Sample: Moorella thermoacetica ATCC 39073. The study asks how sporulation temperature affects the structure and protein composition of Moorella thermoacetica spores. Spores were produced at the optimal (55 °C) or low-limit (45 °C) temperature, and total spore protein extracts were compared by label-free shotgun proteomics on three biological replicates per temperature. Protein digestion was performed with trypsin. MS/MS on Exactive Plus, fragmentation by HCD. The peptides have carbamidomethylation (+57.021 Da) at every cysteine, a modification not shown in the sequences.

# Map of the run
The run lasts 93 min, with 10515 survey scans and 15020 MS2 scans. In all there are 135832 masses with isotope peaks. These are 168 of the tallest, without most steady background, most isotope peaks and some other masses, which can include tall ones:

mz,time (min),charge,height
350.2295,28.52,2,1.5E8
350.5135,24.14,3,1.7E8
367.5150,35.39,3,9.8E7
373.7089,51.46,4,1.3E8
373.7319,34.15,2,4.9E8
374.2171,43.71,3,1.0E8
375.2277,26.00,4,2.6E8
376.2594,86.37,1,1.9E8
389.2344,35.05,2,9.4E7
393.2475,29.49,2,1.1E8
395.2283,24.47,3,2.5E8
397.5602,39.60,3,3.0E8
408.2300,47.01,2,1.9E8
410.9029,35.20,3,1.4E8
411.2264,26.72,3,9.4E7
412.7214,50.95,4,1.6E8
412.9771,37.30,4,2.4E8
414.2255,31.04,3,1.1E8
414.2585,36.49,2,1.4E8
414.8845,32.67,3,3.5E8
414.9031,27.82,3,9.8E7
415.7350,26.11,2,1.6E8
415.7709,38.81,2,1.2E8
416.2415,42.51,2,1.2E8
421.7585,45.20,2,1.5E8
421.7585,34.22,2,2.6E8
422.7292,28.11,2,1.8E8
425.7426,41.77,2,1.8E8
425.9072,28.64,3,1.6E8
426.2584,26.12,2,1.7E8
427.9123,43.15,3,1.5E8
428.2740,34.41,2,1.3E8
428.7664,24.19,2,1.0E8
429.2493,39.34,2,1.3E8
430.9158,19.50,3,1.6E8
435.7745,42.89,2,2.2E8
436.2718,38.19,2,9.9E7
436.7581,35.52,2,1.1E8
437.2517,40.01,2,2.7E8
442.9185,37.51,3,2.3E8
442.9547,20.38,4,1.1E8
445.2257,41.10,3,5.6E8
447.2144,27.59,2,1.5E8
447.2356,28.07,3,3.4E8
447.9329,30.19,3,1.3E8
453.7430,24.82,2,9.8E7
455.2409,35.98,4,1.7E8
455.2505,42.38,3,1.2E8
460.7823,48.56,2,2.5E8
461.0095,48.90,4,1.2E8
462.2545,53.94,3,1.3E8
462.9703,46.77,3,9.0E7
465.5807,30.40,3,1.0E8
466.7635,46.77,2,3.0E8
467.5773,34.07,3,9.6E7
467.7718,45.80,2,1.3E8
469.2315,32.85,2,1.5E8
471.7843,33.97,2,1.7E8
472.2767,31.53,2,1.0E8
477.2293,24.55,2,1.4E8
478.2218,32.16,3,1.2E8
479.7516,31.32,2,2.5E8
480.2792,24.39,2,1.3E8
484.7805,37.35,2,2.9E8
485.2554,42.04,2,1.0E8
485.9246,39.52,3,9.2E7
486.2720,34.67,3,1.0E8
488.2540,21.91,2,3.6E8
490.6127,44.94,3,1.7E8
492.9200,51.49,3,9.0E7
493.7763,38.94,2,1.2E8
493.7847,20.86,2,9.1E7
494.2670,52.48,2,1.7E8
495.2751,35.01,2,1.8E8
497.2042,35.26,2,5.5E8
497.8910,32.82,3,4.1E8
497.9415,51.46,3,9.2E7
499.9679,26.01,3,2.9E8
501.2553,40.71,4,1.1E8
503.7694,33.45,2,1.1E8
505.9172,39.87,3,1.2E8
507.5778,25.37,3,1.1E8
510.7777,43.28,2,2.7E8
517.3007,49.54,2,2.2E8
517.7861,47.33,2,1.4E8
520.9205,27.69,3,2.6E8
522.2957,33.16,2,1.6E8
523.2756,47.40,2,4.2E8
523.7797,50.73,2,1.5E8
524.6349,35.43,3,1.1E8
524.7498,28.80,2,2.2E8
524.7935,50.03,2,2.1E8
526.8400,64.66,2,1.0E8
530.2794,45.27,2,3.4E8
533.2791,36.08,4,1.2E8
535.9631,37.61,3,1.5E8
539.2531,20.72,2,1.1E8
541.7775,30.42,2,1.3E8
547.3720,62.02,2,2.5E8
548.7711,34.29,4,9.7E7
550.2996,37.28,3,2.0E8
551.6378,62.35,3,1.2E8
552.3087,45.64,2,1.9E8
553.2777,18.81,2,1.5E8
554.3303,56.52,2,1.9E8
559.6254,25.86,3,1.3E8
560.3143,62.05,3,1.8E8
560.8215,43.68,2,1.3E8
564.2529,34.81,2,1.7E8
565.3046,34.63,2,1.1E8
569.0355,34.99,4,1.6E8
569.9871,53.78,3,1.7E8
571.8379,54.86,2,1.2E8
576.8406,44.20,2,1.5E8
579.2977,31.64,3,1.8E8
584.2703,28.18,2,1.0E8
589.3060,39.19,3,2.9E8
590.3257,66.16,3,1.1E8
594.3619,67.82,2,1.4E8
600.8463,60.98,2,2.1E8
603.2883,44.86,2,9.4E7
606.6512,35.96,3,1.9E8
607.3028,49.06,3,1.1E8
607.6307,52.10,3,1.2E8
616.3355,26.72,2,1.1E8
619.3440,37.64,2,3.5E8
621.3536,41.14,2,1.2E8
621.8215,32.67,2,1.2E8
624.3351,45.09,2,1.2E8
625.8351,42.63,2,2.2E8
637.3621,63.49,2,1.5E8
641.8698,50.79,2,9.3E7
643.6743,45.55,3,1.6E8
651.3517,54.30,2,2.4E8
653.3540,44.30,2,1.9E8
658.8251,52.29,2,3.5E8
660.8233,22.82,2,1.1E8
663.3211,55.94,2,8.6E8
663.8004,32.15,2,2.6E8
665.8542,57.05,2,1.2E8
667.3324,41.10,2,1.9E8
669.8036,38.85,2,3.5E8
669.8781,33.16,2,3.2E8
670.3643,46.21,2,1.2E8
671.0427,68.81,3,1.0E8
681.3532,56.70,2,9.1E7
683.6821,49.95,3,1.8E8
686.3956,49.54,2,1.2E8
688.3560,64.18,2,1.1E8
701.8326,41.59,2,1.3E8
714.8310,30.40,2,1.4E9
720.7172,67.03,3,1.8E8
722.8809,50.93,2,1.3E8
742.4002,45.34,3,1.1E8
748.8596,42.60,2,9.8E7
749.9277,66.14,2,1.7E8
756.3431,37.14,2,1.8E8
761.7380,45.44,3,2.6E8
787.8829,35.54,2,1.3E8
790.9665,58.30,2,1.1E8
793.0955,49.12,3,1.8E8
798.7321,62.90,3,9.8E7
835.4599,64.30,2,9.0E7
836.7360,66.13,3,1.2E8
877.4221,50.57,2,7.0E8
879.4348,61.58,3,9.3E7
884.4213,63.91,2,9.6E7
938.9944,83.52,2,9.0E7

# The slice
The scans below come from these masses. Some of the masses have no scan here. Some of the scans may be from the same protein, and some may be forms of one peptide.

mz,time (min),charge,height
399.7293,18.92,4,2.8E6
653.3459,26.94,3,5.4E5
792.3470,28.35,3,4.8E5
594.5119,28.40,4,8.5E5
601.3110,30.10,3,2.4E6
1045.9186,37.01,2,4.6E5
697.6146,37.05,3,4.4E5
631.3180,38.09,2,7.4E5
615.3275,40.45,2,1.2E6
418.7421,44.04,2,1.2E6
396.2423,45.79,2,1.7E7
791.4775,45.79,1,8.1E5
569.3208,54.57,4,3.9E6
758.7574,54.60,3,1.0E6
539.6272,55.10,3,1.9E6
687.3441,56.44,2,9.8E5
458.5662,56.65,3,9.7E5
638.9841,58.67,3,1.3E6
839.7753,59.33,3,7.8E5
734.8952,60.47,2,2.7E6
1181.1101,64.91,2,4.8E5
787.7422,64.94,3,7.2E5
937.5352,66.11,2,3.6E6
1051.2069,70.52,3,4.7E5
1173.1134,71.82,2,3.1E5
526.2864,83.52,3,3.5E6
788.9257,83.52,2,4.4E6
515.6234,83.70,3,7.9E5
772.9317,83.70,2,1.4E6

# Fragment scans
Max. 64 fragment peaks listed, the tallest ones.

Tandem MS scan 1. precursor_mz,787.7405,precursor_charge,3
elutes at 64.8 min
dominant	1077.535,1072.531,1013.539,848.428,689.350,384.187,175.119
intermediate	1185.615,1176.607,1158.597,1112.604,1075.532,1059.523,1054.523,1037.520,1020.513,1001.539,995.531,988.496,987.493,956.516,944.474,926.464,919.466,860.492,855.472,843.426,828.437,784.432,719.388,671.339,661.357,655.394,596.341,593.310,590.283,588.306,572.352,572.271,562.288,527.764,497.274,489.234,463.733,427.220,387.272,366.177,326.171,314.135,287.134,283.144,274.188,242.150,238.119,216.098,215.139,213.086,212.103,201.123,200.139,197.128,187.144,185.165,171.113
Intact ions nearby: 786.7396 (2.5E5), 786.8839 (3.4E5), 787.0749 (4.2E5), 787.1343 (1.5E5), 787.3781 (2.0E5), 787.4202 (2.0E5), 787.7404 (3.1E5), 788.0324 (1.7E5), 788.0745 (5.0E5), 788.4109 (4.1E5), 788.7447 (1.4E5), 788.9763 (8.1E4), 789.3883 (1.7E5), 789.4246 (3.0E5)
Peptide matches:
1) TPDLYVPGTQLVGTAEM(+15.99)GQLVR, 99%
Ion assignments: 171.113 a(2), 175.119 y(1), 197.128 int VP, 213.086 int PD, 242.150 int QL, 274.188 y(2), 287.134 int GTQ, 314.135 b(3), 326.171 int PDL, 384.187 int PGTQ, 387.272 y(3), 427.220 b(4), 489.234 int PDLY, 497.274 int PGTQL, 562.288 a(5), 572.271 b(5)-H2O, 572.352 y(5), 588.306 int PDLYV, 590.283 b(5), 596.341 int PGTQLV, 661.357 a(6), 671.339 b(6)-H2O, 689.350 b(6), 719.388 y(6), 784.432 y(7)-CH4SO, 843.426 b(8), 848.428 y(7), 855.472 y(8)-CH4SO, 919.466 y(8), 926.464 b(9)-H2O, 944.474 b(9), 956.516 y(9)-CH4SO, 1013.539 y(10)-CH4SO, 1020.513 y(9), 1054.523 b(10)-H2O, 1059.523 y(10)-H2O, 1072.531 b(10), 1077.535 y(10), 1112.604 y(11)-CH4SO, 1158.597 y(11)-H2O, 1176.607 y(11), 1185.615 b(11)

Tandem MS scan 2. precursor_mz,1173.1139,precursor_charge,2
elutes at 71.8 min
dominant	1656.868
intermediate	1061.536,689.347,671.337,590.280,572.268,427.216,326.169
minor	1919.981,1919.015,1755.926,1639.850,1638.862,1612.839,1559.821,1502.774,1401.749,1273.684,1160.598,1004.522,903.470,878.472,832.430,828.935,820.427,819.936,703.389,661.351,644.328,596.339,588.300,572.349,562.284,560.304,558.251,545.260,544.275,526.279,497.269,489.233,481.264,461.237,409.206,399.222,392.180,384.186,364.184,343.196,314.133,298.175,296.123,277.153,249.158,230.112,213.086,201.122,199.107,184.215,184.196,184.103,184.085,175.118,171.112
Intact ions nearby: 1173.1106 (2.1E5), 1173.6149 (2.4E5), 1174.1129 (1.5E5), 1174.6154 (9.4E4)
Relative to scan 1, this peptide measures about 15.99 Da lighter. The peaks in common include scan 1's b(3), b(4), b(5), b(6), y(1) and y(5). Shifted by that mass: scan 1's y(6) to 703.389, y(7) to 832.430, y(8) to 903.470, y(9) to 1004.522, y(10) to 1061.536.
Peptide matches:
1) TPDLYVPGTQLVGTAEMGQLVR, 99%
Ion assignments: 171.112 a(2), 175.118 y(1), 199.107 b(2), 213.086 int PD, 230.112 int TQ, 249.158 int LY-CO, 277.153 int LY, 296.123 b(3)-H2O, 314.133 b(3), 326.169 int PDL, 343.196 int TQL, 384.186 int PGTQ, 392.180 int DLY, 399.222 a(4), 409.206 b(4)-H2O, 427.216 b(4), 489.233 int PDLY, 497.269 int PGTQL, 562.284 a(5), 572.268 b(5)-H2O, 572.349 y(5), 588.300 int PDLYV, 590.280 b(5), 596.339 int PGTQLV, 661.351 a(6), 671.337 b(6)-H2O, 689.347 b(6), 703.389 y(6), 819.936 y(16)-H2O^2, 820.427 y(16)-NH3^2, 828.935 y(16)^2, 832.430 y(7), 878.472 y(17)^2, 903.470 y(8), 1004.522 y(9), 1061.536 y(10), 1160.598 y(11), 1273.684 y(12), 1401.749 y(13), 1559.821 y(15), 1638.862 y(16)-H2O, 1639.850 y(16)-NH3, 1656.868 y(16), 1755.926 y(17), 1919.015 y(18)

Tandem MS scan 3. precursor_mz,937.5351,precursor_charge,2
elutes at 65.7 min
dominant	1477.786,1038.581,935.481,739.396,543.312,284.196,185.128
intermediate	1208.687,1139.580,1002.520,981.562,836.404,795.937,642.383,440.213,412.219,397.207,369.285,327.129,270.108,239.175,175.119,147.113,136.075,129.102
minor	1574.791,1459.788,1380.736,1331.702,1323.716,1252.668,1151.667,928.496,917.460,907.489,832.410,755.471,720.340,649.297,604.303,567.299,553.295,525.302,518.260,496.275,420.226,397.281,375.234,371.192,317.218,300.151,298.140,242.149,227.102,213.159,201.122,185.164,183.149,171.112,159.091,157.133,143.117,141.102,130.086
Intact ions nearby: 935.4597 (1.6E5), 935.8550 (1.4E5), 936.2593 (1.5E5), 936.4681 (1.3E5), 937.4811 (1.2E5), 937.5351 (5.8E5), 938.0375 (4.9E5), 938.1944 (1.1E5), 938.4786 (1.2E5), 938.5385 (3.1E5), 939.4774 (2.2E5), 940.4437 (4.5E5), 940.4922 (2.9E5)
Peptide matches:
1) IAVLPGDGIGPEIVPEAVK, 99%
Ion assignments: 129.102 y(1)-H2O, 130.086 y(1)-NH3, 143.117 int AV-CO, 147.113 y(1), 157.133 a(2), 171.112 int AV, 185.128 b(2), 185.164 int VL-CO, 213.159 int VL, 227.102 int PE, 270.108 int PGD, 284.196 b(3), 298.140 int PEA, 317.218 y(3), 327.129 int PGDG, 369.285 a(4), 397.207 int IGPE, 397.281 b(4), 440.213 int PGDGI, 525.302 y(5)-H2O, 543.312 y(5), 642.383 y(6), 739.396 y(15)^2, 755.471 y(7), 795.937 y(16)^2, 981.562 y(9), 1038.581 y(10), 1151.667 y(11), 1208.687 y(12), 1323.716 y(13), 1380.736 y(14), 1459.788 y(15)-H2O, 1477.786 y(15)

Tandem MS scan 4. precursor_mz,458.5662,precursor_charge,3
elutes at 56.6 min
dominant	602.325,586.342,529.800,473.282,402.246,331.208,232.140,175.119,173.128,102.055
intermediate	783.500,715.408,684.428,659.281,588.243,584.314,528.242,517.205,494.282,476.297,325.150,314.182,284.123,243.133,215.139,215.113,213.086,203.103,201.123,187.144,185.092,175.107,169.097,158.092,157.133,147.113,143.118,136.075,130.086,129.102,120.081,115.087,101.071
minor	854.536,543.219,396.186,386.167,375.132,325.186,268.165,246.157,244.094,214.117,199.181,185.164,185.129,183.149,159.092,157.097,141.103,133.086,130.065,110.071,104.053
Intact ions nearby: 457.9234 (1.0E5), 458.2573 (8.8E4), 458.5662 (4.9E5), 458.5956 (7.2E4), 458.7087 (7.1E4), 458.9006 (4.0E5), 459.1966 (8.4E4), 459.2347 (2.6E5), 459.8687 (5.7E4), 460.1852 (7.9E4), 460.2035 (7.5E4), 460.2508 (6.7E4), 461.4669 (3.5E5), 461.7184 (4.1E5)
Peptide matches:
1) MDQAAAAIEAAVGR, 99%
Ion assignments: 101.071 immonium Q, 102.055 immonium E, 104.053 immonium M, 129.102 int VG-CO, 157.097 int VG, 157.133 int AI-CO, 158.092 y(1)-NH3, 175.119 y(1), 185.129 int AI, 214.117 int AAA, 215.113 y(2)-NH3, 215.139 int IE-CO, 232.140 y(2), 243.133 int IE, 244.094 int DQ, 314.182 y(3)-NH3, 331.208 y(3), 375.132 b(3), 386.167 int DQAA, 402.246 y(4), 473.282 y(5), 517.205 b(5), 584.314 y(6)-H2O, 588.243 b(6), 602.325 y(6), 659.281 b(7), 715.408 y(7)

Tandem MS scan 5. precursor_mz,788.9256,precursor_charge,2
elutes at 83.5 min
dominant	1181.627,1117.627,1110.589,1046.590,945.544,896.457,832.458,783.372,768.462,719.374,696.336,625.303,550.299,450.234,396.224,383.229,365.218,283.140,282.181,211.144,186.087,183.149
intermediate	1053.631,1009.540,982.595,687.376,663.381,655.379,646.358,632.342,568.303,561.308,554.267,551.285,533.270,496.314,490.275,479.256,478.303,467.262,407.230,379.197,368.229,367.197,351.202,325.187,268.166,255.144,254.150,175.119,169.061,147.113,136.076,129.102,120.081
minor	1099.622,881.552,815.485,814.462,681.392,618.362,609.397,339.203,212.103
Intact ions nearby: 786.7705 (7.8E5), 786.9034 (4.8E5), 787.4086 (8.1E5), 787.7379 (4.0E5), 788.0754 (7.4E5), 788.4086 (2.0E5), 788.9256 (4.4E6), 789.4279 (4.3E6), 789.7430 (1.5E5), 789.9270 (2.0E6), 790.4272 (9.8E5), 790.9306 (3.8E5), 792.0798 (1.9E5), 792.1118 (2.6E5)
Peptide matches:
1) ANPLATILSAAM(+15.99)M(+15.99)LK, 99%
Ion assignments: 129.102 y(1)-H2O, 147.113 y(1), 169.061 b(2)-NH3, 183.149 int PL-CO, 186.087 b(2), 211.144 int PL, 212.103 int NP, 255.144 a(3), 282.181 int PLA, 283.140 b(3), 325.187 int NPL, 368.229 a(4), 379.197 b(4)-NH3, 383.229 int PLAT, 396.224 b(4), 407.230 y(3), 450.234 b(5)-NH3, 467.262 b(5), 496.314 int PLATI, 550.299 b(6)-H2O, 551.285 b(6)-NH3, 554.267 y(4), 561.308 y(5)-CH4SO, 568.303 b(6), 609.397 int PLATIL, 625.303 y(5), 632.342 y(6)-CH4SO, 663.381 b(7)-H2O, 681.392 b(7), 687.376 y(13)-H2O^2, 696.336 y(6), 719.374 y(7)-CH4SO, 783.372 y(7), 832.458 y(8)-CH4SO, 896.457 y(8), 945.544 y(9)-CH4SO, 1009.540 y(9), 1046.590 y(10)-CH4SO, 1110.589 y(10), 1117.627 y(11)-CH4SO, 1181.627 y(11)

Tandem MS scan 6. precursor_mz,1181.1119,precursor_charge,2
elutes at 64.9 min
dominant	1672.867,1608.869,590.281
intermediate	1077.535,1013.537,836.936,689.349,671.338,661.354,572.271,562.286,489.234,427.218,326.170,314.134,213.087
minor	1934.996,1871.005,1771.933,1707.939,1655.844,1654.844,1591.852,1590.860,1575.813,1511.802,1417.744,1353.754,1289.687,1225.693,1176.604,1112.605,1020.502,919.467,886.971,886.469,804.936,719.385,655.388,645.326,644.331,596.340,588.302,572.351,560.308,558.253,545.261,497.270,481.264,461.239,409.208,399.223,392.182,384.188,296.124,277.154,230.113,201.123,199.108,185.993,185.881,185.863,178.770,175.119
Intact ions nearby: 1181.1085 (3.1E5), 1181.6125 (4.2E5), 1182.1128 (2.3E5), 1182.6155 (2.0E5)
Same neutral mass as scan 1, at another charge and at about the same time. The peaks in common include that scan's b(5), b(6), y(1), y(5), y(6), y(8), y(10) and y(11).
Peptide matches:
1) TPDLYVPGTQLVGTAEM(+15.99)GQLVR, 99%
Ion assignments: 175.119 y(1), 199.108 b(2), 213.087 int PD, 230.113 int TQ, 277.154 int LY, 296.124 b(3)-H2O, 314.134 b(3), 326.170 int PDL, 384.188 int PGTQ, 392.182 int DLY, 399.223 a(4), 409.208 b(4)-H2O, 427.218 b(4), 489.234 int PDLY, 497.270 int PGTQL, 562.286 a(5), 572.271 b(5)-H2O, 572.351 y(5), 588.302 int PDLYV, 590.281 b(5), 596.340 int PGTQLV, 655.388 y(6)-CH4SO, 661.354 a(6), 671.338 b(6)-H2O, 689.349 b(6), 719.385 y(6), 804.936 y(16)-CH4SO^2, 836.936 y(16)^2, 886.469 y(17)^2, 886.971 y(17)^2 iso1, 919.467 y(8), 1013.537 y(10)-CH4SO, 1077.535 y(10), 1112.605 y(11)-CH4SO, 1176.604 y(11), 1225.693 y(12)-CH4SO, 1289.687 y(12), 1353.754 y(13)-CH4SO, 1417.744 y(13), 1575.813 y(15), 1608.869 y(16)-CH4SO, 1654.844 y(16)-H2O, 1655.844 y(16)-NH3, 1672.867 y(16), 1707.939 y(17)-CH4SO, 1771.933 y(17), 1871.005 y(18)-CH4SO, 1934.996 y(18)

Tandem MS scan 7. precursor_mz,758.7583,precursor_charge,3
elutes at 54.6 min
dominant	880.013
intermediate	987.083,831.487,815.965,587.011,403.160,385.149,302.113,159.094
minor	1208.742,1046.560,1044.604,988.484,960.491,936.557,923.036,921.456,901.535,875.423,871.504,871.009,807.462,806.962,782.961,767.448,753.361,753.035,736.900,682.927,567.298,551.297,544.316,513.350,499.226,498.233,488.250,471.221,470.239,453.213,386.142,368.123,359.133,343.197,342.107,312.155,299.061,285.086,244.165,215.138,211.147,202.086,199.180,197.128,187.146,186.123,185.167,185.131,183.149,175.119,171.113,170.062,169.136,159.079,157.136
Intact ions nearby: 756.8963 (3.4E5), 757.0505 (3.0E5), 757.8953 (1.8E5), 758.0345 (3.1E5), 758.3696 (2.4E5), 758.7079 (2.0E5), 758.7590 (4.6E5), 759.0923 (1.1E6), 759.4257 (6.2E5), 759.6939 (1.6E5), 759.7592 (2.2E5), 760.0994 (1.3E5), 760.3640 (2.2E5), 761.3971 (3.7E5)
Peptide matches:
1) WDTLPPAERPETAALLPLRK, 90%
Ion assignments: 159.094 immonium W, 197.128 int TL-H2O, 215.138 int TL, 302.113 b(2), 385.149 b(3)-H2O, 403.160 b(3), 498.233 b(4)-H2O, 513.350 y(4), 551.297 int PPAER, 682.927 y(12)^2, 782.961 y(14)^2, 831.487 y(15)^2, 871.009 y(16)-H2O^2, 871.504 y(16)-NH3^2, 880.013 y(16)^2, 936.557 y(17)^2, 987.083 y(18)^2, 1044.604 y(19)^2, 1208.742 y(11)

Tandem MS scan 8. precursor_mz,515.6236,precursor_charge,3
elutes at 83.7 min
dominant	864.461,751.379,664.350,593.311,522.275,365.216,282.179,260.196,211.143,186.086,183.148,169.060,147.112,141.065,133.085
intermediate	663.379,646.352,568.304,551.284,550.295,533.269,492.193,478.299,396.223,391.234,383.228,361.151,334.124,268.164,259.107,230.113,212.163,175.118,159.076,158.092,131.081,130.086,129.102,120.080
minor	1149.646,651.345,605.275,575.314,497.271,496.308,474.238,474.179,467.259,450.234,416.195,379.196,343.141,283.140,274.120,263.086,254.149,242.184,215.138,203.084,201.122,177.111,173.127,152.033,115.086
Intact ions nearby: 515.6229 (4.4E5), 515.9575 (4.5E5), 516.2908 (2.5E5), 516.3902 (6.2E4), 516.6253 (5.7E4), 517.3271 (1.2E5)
Relative to scan 5, the neutral mass is about 31.99 Da lighter. The peaks in common include that scan's b(2), b(3), b(4), b(5), b(6) and y(1). Moved by the same mass: that scan's y(4) to 522.275, y(5) to 593.311, y(6) to 664.350, y(7) to 751.379, y(8) to 864.461.
Peptide matches:
1) ANPLATILSAAMMLK, 99%
Ion assignments: 129.102 y(1)-H2O, 130.086 y(1)-NH3, 131.081 int SA-CO, 141.065 int SA-H2O, 147.112 y(1), 158.092 a(2), 159.076 int SA, 169.060 b(2)-NH3, 173.127 int LS-CO, 183.148 int PL-CO, 186.086 b(2), 201.122 int LS, 203.084 int AM, 211.143 int PL, 215.138 int TI, 230.113 int SAA, 242.184 y(2)-H2O, 260.196 y(2), 263.086 int MM, 274.120 int AAM, 282.179 int PLA, 283.140 b(3), 334.124 int AMM, 361.151 int SAAM, 379.196 b(4)-NH3, 383.228 int PLAT, 391.234 y(3), 396.223 b(4), 450.234 b(5)-NH3, 467.259 b(5), 496.308 int PLATI, 522.275 y(4), 550.295 b(6)-H2O, 551.284 b(6)-NH3, 568.304 b(6), 575.314 y(11)^2, 593.311 y(5), 663.379 b(7)-H2O, 664.350 y(6), 751.379 y(7), 864.461 y(8)

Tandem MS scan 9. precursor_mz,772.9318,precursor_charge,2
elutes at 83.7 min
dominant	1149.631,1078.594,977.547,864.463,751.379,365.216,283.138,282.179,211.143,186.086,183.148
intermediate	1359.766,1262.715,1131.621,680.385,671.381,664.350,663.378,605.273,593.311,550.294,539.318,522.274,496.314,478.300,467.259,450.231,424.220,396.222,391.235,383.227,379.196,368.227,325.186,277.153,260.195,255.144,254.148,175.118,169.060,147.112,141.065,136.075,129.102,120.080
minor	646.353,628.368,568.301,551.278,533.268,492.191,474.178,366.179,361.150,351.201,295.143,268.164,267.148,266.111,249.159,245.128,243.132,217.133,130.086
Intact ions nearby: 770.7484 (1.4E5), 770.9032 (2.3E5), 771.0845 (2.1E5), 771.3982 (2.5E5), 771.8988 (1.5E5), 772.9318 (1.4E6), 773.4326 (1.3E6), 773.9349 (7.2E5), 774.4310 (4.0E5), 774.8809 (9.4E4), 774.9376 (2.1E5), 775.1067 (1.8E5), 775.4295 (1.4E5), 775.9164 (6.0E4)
The same neutral mass as scan 8, in a different charge state and at about the same time. Shared peaks include scan 8's y(1), y(2), y(3), y(4), y(5), y(6), y(7) and y(8).
Peptide matches:
1) ANPLATILSAAMMLK, 99%
Ion assignments: 129.102 y(1)-H2O, 130.086 y(1)-NH3, 147.112 y(1), 169.060 b(2)-NH3, 183.148 int PL-CO, 186.086 b(2), 211.143 int PL, 245.128 int ML, 255.144 a(3), 260.195 y(2), 266.111 b(3)-NH3, 282.179 int PLA, 283.138 b(3), 325.186 int NPL, 361.150 int SAAM, 368.227 a(4), 379.196 b(4)-NH3, 383.227 int PLAT, 391.235 y(3), 396.222 b(4), 424.220 y(8)-NH3^2, 450.231 b(5)-NH3, 467.259 b(5), 496.314 int PLATI, 522.274 y(4), 550.294 b(6)-H2O, 551.278 b(6)-NH3, 568.301 b(6), 593.311 y(5), 663.378 b(7)-H2O, 664.350 y(6), 671.381 y(13)-H2O^2, 680.385 y(13)^2, 751.379 y(7), 864.463 y(8), 977.547 y(9), 1078.594 y(10), 1131.621 y(11)-H2O, 1149.631 y(11), 1262.715 y(12), 1359.766 y(13)

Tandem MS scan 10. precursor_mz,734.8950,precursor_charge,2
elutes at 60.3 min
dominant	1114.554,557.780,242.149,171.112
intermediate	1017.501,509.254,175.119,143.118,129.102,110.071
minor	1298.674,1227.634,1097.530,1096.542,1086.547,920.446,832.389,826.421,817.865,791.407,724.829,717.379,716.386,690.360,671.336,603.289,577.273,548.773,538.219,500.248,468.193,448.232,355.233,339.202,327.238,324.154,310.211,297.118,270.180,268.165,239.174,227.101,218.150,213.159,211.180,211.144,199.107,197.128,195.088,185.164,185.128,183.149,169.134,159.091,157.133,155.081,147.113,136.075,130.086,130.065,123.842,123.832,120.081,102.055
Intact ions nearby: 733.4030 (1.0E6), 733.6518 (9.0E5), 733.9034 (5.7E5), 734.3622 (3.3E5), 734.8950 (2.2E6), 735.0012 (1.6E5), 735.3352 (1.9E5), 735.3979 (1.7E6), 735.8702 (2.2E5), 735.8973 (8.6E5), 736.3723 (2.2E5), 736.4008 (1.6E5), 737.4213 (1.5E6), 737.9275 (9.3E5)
Peptide matches:
1) GIALPPETLELCR, 99%
Ion assignments: 102.055 immonium E, 143.118 a(2), 157.133 int IA-CO, 171.112 b(2), 175.119 y(1), 183.149 int LP-CO, 185.128 int IA, 199.107 int PE-CO, 211.144 int LP, 227.101 int PE, 242.149 b(3), 324.154 int PPE, 327.238 a(4), 355.233 b(4), 448.232 y(3), 500.248 y(8)-H2O^2, 509.254 y(8)^2, 548.773 y(9)-H2O^2, 557.780 y(9)^2, 577.273 y(4), 690.360 y(5), 791.407 y(6), 920.446 y(7), 1017.501 y(8), 1096.542 y(9)-H2O, 1097.530 y(9)-NH3, 1114.554 y(9), 1227.634 y(10), 1298.674 y(11)

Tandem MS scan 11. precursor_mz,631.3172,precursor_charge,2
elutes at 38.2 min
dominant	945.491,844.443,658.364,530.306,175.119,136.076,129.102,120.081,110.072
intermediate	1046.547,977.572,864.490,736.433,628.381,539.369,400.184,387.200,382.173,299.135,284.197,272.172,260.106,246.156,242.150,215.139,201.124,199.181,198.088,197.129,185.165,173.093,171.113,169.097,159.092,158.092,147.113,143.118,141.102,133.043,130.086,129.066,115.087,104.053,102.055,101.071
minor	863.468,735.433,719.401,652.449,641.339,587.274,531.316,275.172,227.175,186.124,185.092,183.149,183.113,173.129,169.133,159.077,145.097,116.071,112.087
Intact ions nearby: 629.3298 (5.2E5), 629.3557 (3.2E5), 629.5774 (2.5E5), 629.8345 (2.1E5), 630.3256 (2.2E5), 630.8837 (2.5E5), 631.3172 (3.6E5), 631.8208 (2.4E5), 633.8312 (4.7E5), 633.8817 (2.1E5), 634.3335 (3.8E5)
Peptide matches:
1) GSATTWQGLNAR, 99%
Ion assignments: 101.071 immonium Q, 112.087 immonium R-NH3, 158.092 y(1)-NH3, 159.092 immonium W, 175.119 y(1), 198.088 b(3)-H2O, 246.156 y(2), 299.135 b(4)-H2O, 400.184 b(5)-H2O, 530.306 y(5), 641.339 y(6)-NH3, 658.364 y(6), 844.443 y(7), 945.491 y(8), 1046.547 y(9)

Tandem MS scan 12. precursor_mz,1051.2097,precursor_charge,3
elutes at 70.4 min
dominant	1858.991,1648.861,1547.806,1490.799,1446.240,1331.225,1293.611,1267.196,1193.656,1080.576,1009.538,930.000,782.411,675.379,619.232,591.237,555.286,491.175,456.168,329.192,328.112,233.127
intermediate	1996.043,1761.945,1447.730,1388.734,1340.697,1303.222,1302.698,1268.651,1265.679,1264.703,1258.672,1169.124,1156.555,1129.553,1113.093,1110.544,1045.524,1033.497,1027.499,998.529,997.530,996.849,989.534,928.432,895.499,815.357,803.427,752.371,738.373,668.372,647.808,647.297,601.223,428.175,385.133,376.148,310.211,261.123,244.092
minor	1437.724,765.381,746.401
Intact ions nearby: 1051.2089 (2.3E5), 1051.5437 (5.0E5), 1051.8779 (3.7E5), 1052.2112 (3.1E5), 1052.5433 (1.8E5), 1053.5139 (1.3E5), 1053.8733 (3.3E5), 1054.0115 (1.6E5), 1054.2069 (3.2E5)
Peptide matches:
1) YPDNGAPVLVEHPITGPEALANLNLPEPGR isolated at M+1, 90%
Ion assignments: 233.127 a(2), 261.123 b(2), 310.211 int PVL, 329.192 y(3), 376.148 b(3), 555.286 y(5), 601.223 b(6)-NH3, 668.372 y(6), 675.379 int PVLVEH, 765.381 y(7)-NH3, 782.411 y(7), 895.499 y(8), 930.000 y(18)^2, 989.534 y(19)-H2O^2, 998.529 y(19)^2, 1009.538 y(9), 1027.499 b(20)-NH3^2, 1080.576 y(10), 1169.124 y(22)^2, 1193.656 y(11), 1258.672 y(24)-NH3^2, 1264.703 y(12), 1267.196 y(24)^2, 1302.698 y(25)^2, 1331.225 y(26)^2, 1490.799 y(14), 1547.806 y(15), 1648.861 y(16), 1761.945 y(17), 1858.991 y(18), 1996.043 y(19)

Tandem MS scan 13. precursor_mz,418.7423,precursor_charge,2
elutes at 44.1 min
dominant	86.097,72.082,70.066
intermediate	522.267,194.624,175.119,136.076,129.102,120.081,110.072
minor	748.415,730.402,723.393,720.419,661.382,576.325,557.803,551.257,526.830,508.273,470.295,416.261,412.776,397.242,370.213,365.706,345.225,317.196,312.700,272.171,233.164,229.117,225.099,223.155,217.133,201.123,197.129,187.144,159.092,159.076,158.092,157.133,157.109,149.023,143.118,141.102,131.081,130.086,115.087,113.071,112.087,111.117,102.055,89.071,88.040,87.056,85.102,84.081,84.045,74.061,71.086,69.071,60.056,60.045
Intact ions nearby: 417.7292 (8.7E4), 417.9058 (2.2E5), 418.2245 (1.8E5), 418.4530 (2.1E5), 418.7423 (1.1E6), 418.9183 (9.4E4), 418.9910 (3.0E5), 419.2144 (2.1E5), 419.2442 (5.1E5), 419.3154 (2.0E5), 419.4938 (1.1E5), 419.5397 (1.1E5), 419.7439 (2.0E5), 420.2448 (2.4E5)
Peptide matches: unknown

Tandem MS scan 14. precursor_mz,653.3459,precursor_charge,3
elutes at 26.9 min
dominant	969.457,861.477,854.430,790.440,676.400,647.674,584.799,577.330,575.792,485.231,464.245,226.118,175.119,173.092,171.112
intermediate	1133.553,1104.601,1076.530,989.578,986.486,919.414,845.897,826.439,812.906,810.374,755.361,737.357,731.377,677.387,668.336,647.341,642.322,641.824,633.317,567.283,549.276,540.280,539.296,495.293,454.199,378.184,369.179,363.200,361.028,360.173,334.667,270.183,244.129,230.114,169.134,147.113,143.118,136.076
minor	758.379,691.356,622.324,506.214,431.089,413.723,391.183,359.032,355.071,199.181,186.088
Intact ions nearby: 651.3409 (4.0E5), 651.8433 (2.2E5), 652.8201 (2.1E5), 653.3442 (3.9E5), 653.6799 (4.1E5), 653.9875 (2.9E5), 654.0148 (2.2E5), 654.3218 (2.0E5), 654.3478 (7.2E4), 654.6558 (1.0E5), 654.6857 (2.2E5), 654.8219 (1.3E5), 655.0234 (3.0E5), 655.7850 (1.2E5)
Peptide matches:
1) RCHLTSVDKANVLTTSR, 99%
Ion assignments: 175.119 y(1), 186.088 int AN, 244.129 int DK, 334.667 b(5)^2, 363.200 y(3), 369.179 b(6)-H2O^2, 378.184 b(6)^2, 454.199 b(3), 464.245 y(4), 485.231 b(8)^2, 495.293 y(9)^2, 540.280 b(9)-H2O^2, 549.276 b(9)^2, 567.283 b(4), 575.792 b(10)-H2O^2, 577.330 y(5), 584.799 b(10)^2, 641.824 b(11)^2, 642.322 b(11)^2 iso1, 647.341 precursor-H2O^3, 647.674 precursor-NH3^3, 668.336 b(5), 676.400 y(6), 691.356 b(12)^2, 737.357 b(6)-H2O, 755.361 b(6), 790.440 y(7), 826.439 a(7), 854.430 b(7), 861.477 y(8), 969.457 b(8), 989.578 y(9), 1104.601 y(10)

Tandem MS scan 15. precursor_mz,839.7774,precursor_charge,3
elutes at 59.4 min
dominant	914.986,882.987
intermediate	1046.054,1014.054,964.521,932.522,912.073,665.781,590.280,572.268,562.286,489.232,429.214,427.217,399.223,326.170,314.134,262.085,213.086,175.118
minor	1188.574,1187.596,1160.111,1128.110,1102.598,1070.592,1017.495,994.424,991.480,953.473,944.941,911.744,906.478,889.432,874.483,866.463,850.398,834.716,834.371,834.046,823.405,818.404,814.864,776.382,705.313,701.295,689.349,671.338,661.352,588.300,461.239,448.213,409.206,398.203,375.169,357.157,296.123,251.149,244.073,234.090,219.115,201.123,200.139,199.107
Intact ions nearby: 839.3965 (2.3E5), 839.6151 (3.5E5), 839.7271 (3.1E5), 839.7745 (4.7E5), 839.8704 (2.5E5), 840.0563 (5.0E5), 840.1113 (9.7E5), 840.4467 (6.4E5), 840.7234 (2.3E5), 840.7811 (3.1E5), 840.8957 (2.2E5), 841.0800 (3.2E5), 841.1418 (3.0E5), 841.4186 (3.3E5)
Relative to scan 6, this peptide measures about 156.10 Da heavier. The peaks in common include scan 6's b(2), b(3), b(4), b(5), b(6) and y(1). Moved by the same mass, divided by the ion's charge: that scan's y(16)^2 to 914.986 (y(17)^2 here), y(17)^2 to 964.521 (y(18)^2 here).
Peptide matches:
1) TPDLYVPGTQLVGTAEM(+15.99)GQLVRR, 90%
Ion assignments: 175.118 y(1), 199.107 b(2), 296.123 b(3)-H2O, 314.134 b(3), 326.170 int PDL, 399.223 a(4), 409.206 b(4)-H2O, 427.217 b(4), 489.232 int PDLY, 562.286 a(5), 572.268 b(5)-H2O, 588.300 int PDLYV, 590.280 b(5), 661.352 a(6), 671.338 b(6)-H2O, 689.349 b(6), 866.463 y(16)^2, 882.987 y(17)-CH4SO^2, 906.478 y(17)-NH3^2, 914.986 y(17)^2, 932.522 y(18)-CH4SO^2, 964.521 y(18)^2, 1014.054 y(19)-CH4SO^2, 1046.054 y(19)^2, 1070.592 y(20)-CH4SO^2, 1102.598 y(20)^2, 1128.110 y(21)-CH4SO^2, 1160.111 y(21)^2

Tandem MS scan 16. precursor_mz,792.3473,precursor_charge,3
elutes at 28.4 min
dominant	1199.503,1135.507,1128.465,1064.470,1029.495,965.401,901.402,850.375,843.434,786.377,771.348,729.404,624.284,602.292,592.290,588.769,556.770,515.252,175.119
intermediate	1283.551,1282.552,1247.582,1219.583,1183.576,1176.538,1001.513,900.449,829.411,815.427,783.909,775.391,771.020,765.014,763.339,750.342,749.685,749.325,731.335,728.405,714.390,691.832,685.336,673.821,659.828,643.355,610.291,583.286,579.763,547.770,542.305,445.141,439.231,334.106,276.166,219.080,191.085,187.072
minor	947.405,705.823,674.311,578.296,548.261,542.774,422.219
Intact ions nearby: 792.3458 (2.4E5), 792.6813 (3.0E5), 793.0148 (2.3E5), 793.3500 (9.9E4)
Peptide matches:
1) KREQTAEGEM(+15.99)AYDTM(+15.99)YYTR, 99%
Ion assignments: 175.119 y(1), 187.072 int EG, 191.085 int M(+15.99)A-CO, 219.080 int M(+15.99)A, 276.166 y(2), 334.106 int GEM(+15.99), 422.219 b(7)^2, 439.231 y(3), 515.252 b(9)^2, 542.305 b(4), 579.763 b(10)-H2O^2, 588.769 b(10)^2, 602.292 y(4), 624.284 b(11)^2, 643.355 b(5), 685.336 y(5)-CH4SO, 705.823 b(12)^2, 714.390 b(6), 749.325 y(5), 763.339 b(13)^2, 771.020 precursor-CH4SO^3, 771.348 precursor-CH4SO^3 iso1, 786.377 y(6)-CH4SO, 843.434 b(7), 850.375 y(6), 900.449 b(8), 901.402 y(7)-CH4SO, 947.405 y(7)-H2O, 965.401 y(7), 1029.495 b(9), 1064.470 y(8)-CH4SO, 1128.465 y(8), 1135.507 y(9)-CH4SO, 1176.538 b(10), 1183.576 b(11)-CH4SO, 1199.503 y(9), 1247.582 b(11)

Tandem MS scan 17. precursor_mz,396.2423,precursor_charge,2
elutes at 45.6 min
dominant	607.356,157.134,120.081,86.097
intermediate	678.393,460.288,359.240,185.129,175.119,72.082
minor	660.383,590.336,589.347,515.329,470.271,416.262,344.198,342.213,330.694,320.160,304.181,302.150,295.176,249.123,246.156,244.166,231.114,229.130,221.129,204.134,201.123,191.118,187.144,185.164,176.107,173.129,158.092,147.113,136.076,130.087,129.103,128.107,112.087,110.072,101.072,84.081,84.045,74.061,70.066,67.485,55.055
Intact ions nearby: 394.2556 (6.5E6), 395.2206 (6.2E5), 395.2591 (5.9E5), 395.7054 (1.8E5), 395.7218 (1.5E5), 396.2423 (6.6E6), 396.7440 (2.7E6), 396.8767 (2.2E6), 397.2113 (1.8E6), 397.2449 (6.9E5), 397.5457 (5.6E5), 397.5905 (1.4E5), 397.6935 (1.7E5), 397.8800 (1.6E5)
Peptide matches:
1) LAFTIAR, 99%
Ion assignments: 74.061 immonium T, 86.097 immonium L/I, 112.087 immonium R-NH3, 120.081 immonium F, 157.134 a(2), 158.092 y(1)-NH3, 175.119 y(1), 185.129 b(2), 221.129 int FT-CO, 229.130 y(2)-NH3, 231.114 int FT-H2O, 246.156 y(2), 249.123 int FT, 295.176 y(5)-H2O^2, 302.150 int AFT-H2O, 304.181 y(5)^2, 320.160 int AFT, 330.694 y(6)-H2O^2, 342.213 y(3)-NH3, 359.240 y(3), 460.288 y(4), 589.347 y(5)-H2O, 590.336 y(5)-NH3, 607.356 y(5), 660.383 y(6)-H2O, 678.393 y(6)

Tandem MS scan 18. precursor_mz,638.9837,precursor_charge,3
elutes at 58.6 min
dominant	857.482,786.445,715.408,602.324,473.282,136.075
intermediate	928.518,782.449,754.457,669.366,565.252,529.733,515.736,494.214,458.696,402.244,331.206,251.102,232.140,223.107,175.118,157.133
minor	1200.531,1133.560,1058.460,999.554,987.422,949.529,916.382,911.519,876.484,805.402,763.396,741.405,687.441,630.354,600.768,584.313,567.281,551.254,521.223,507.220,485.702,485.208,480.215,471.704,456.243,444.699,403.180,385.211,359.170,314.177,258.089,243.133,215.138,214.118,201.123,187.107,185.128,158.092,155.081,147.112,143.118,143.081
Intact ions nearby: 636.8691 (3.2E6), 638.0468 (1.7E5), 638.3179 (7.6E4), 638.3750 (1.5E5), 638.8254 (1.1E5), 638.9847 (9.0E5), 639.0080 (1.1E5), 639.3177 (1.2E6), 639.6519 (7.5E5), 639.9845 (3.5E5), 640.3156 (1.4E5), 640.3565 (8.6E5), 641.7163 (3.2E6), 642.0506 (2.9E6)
Relative to scan 4, this peptide measures about 541.25 Da heavier. Shared peaks include that scan's y(1), y(2), y(3), y(4), y(5), y(6) and y(7). Shifted by that mass: scan 4's b(3) to 916.382 (b(7) here), b(5) to 1058.460 (b(9) here), b(7) to 1200.531 (b(11) here).
Peptide matches:
1) YSFKM(+15.99)DQAAAAIEAAVGR, 99%
Ion assignments: 136.075 immonium Y, 143.081 int AA, 157.133 int AI-CO, 158.092 y(1)-NH3, 175.118 y(1), 185.128 int AI, 214.118 int AAA, 215.138 int IE-CO, 223.107 a(2), 232.140 y(2), 243.133 int IE, 251.102 b(2), 331.206 y(3), 385.211 y(8)-NH3^2, 402.244 y(4), 458.696 b(7)^2, 473.282 y(5), 485.208 b(8)-H2O^2, 485.702 b(8)-NH3^2, 494.214 b(8)^2, 521.223 b(9)-NH3^2, 529.733 b(9)^2, 565.252 b(10)^2, 584.313 y(6)-H2O, 600.768 b(11)^2, 602.324 y(6), 715.408 y(7), 786.445 y(8), 857.482 y(9), 916.382 b(7), 928.518 y(10), 987.422 b(8), 999.554 y(11), 1058.460 b(9), 1200.531 b(11)

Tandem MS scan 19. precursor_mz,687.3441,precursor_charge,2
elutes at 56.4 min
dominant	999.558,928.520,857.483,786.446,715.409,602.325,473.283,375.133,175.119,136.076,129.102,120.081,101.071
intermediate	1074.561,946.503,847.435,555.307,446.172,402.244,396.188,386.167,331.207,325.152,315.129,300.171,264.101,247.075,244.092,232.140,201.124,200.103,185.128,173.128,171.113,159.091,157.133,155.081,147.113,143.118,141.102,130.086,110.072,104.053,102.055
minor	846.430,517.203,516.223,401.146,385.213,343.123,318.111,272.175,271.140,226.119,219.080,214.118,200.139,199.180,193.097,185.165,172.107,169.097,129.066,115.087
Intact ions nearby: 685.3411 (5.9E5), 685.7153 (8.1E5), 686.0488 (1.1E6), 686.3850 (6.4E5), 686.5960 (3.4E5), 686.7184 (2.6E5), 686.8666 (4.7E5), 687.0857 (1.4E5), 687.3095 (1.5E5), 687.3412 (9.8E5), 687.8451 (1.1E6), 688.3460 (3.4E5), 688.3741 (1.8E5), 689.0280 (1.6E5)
The same neutral mass as scan 4, at another charge and at about the same time. The peaks in common include that scan's b(5), y(1), y(2), y(3), y(4), y(5), y(6) and y(7).
Peptide matches:
1) MDQAAAAIEAAVGR, 99%
Ion assignments: 101.071 immonium Q, 102.055 immonium E, 104.053 immonium M, 143.118 int AV-CO, 157.133 int AI-CO, 171.113 int AV, 172.107 int QA-CO, 175.119 y(1), 185.128 int AI, 200.103 int QA, 214.118 int AAA, 219.080 a(2), 232.140 y(2), 244.092 int DQ, 247.075 b(2), 271.140 int QAA, 315.129 int DQA, 331.207 y(3), 375.133 b(3), 386.167 int DQAA, 402.244 y(4), 446.172 b(4), 473.283 y(5), 517.203 b(5), 555.307 y(12)-H2O^2, 602.325 y(6), 715.409 y(7), 786.446 y(8), 857.483 y(9), 928.520 y(10), 999.558 y(11)

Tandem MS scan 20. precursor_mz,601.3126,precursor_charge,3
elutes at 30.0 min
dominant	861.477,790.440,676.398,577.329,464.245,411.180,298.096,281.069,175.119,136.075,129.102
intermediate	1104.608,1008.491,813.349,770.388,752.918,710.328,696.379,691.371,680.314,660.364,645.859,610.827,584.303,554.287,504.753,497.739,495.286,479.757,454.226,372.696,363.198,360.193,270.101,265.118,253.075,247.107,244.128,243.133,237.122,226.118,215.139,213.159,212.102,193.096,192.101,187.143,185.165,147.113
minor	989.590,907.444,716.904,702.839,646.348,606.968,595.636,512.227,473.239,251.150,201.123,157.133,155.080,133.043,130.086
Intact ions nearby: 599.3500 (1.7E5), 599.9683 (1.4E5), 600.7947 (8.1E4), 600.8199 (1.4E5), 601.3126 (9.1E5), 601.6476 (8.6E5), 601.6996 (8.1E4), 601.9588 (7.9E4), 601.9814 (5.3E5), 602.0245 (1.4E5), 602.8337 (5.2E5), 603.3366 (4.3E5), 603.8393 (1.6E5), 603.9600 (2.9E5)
Against scan 14, this peptide measures about 156.10 Da lighter. Shared peaks include that scan's y(3), y(4), y(5), y(6), y(7), y(8), y(9)^2 and y(10). Moved by the same mass: scan 14's b(3) to 298.096 (b(2) here), b(4) to 411.180 (b(3) here), b(5) to 512.227 (b(4) here), b(8) to 813.349 (b(7) here).
Peptide matches:
1) CHLTSVDKANVLTTSR, 99%
Ion assignments: 133.043 a(1), 175.119 y(1), 185.165 int VL-CO, 187.143 int LT-CO, 213.159 int VL, 215.139 int LT, 244.128 int DK, 251.150 int HL, 270.101 a(2), 298.096 b(2), 363.198 y(3), 411.180 b(3), 464.245 y(4), 495.286 y(9)^2, 497.739 b(9)-H2O^2, 512.227 b(4), 577.329 y(5), 595.636 precursor-NH3^3, 645.859 y(12)^2, 676.398 y(6), 680.314 b(6)-H2O, 696.379 y(13)^2, 752.918 y(14)^2, 790.440 y(7), 813.349 b(7), 861.477 y(8), 1104.608 y(10)

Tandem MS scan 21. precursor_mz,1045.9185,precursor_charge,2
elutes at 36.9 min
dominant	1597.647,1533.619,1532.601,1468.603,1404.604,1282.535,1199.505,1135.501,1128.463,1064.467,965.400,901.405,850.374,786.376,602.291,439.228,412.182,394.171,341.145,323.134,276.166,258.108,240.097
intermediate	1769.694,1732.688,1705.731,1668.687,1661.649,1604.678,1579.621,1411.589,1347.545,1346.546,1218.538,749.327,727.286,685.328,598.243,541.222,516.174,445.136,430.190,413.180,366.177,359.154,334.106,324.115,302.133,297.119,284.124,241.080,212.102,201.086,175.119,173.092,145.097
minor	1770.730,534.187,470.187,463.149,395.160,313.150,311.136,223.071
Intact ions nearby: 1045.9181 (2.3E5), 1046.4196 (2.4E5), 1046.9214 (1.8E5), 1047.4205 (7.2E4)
Compared with scan 16, this peptide measures about 284.20 Da lighter. Shared peaks include scan 16's y(2), y(3), y(4), y(5), y(6), y(7), y(8) and y(9). Moved by the same mass: scan 16's b(4) to 258.108 (b(2) here), b(5) to 359.154 (b(3) here), b(6) to 430.190 (b(4) here).
Peptide matches:
1) EQTAEGEM(+15.99)AYDTM(+15.99)YYTR, 99%
Ion assignments: 145.097 int TA-CO, 173.092 int TA, 175.119 y(1), 201.086 int AE, 240.097 b(2)-H2O, 241.080 b(2)-NH3, 258.108 b(2), 276.166 y(2), 284.124 int TAE-H2O, 302.133 int TAE, 334.106 int GEM(+15.99), 341.145 b(3)-H2O, 359.154 b(3), 412.182 b(4)-H2O, 430.190 b(4), 439.228 y(3), 463.149 int EGEM(+15.99), 541.222 b(5)-H2O, 598.243 b(6)-H2O, 602.291 y(4), 685.328 y(5)-CH4SO, 727.286 b(7)-H2O, 749.327 y(5), 786.376 y(6)-CH4SO, 850.374 y(6), 901.405 y(7)-CH4SO, 965.400 y(7), 1064.467 y(8)-CH4SO, 1128.463 y(8), 1135.501 y(9)-CH4SO, 1199.505 y(9), 1282.535 y(10)-CH4SO, 1346.546 y(10), 1347.545 y(10) iso1, 1411.589 y(11)-CH4SO, 1468.603 y(12)-CH4SO, 1532.601 y(12), 1597.647 y(13)-CH4SO, 1661.649 y(13), 1668.687 y(14)-CH4SO, 1732.688 y(14)

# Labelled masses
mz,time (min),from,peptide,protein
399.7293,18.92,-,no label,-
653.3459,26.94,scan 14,RCHLTSVDKANVLTTSR,leuB
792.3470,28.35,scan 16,KREQTAEGEM(+15.99)AYDTM(+15.99)YYTR,leuB
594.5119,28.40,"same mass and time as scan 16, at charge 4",KREQTAEGEM(+15.99)AYDTM(+15.99)YYTR,leuB
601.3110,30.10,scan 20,CHLTSVDKANVLTTSR,leuB
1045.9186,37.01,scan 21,EQTAEGEM(+15.99)AYDTM(+15.99)YYTR,leuB
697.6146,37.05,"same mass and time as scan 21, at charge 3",EQTAEGEM(+15.99)AYDTM(+15.99)YYTR,leuB
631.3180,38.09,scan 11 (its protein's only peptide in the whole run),GSATTWQGLNAR,Copper amine oxidase-like protein (Q2RHJ8) (rests on one peptide)
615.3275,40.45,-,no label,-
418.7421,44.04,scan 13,no label,-
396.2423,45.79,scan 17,LAFTIAR,leuB
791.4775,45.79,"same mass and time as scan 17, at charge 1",LAFTIAR,leuB
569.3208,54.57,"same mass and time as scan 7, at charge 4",WDTLPPAERPETAALLPLRK,leuB
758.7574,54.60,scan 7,WDTLPPAERPETAALLPLRK,leuB
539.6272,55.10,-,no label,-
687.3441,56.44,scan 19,MDQAAAAIEAAVGR,leuB
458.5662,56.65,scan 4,MDQAAAAIEAAVGR,leuB
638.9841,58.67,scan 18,YSFKM(+15.99)DQAAAAIEAAVGR,leuB
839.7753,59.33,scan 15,TPDLYVPGTQLVGTAEM(+15.99)GQLVRR,leuB
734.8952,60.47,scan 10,GIALPPETLELCR,leuB
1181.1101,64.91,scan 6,TPDLYVPGTQLVGTAEM(+15.99)GQLVR,leuB
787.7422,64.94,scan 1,TPDLYVPGTQLVGTAEM(+15.99)GQLVR,leuB
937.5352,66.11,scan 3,IAVLPGDGIGPEIVPEAVK,leuB
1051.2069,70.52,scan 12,YPDNGAPVLVEHPITGPEALANLNLPEPGR isolated at M+1,Cobalamin B12-binding protein (Q2RII2)
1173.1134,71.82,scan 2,TPDLYVPGTQLVGTAEMGQLVR,leuB
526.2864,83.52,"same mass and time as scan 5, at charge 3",ANPLATILSAAM(+15.99)M(+15.99)LK,leuB
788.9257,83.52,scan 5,ANPLATILSAAM(+15.99)M(+15.99)LK,leuB
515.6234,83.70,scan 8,ANPLATILSAAMMLK,leuB
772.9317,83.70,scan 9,ANPLATILSAAMMLK,leuB

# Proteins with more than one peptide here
- Scans 1, 2, 3, 4, 5, 6, 7, 8, 9, 10, 14, 15, 16, 17, 18, 19, 20 and 21: 13 peptides of 3-isopropylmalate dehydrogenase (leuB, Q2RGA0). These scans cover residues 4-22, 51-63, 78-97, 146-164, 173-179, 182-198, 290-322 and 330-352 of its 357 residues.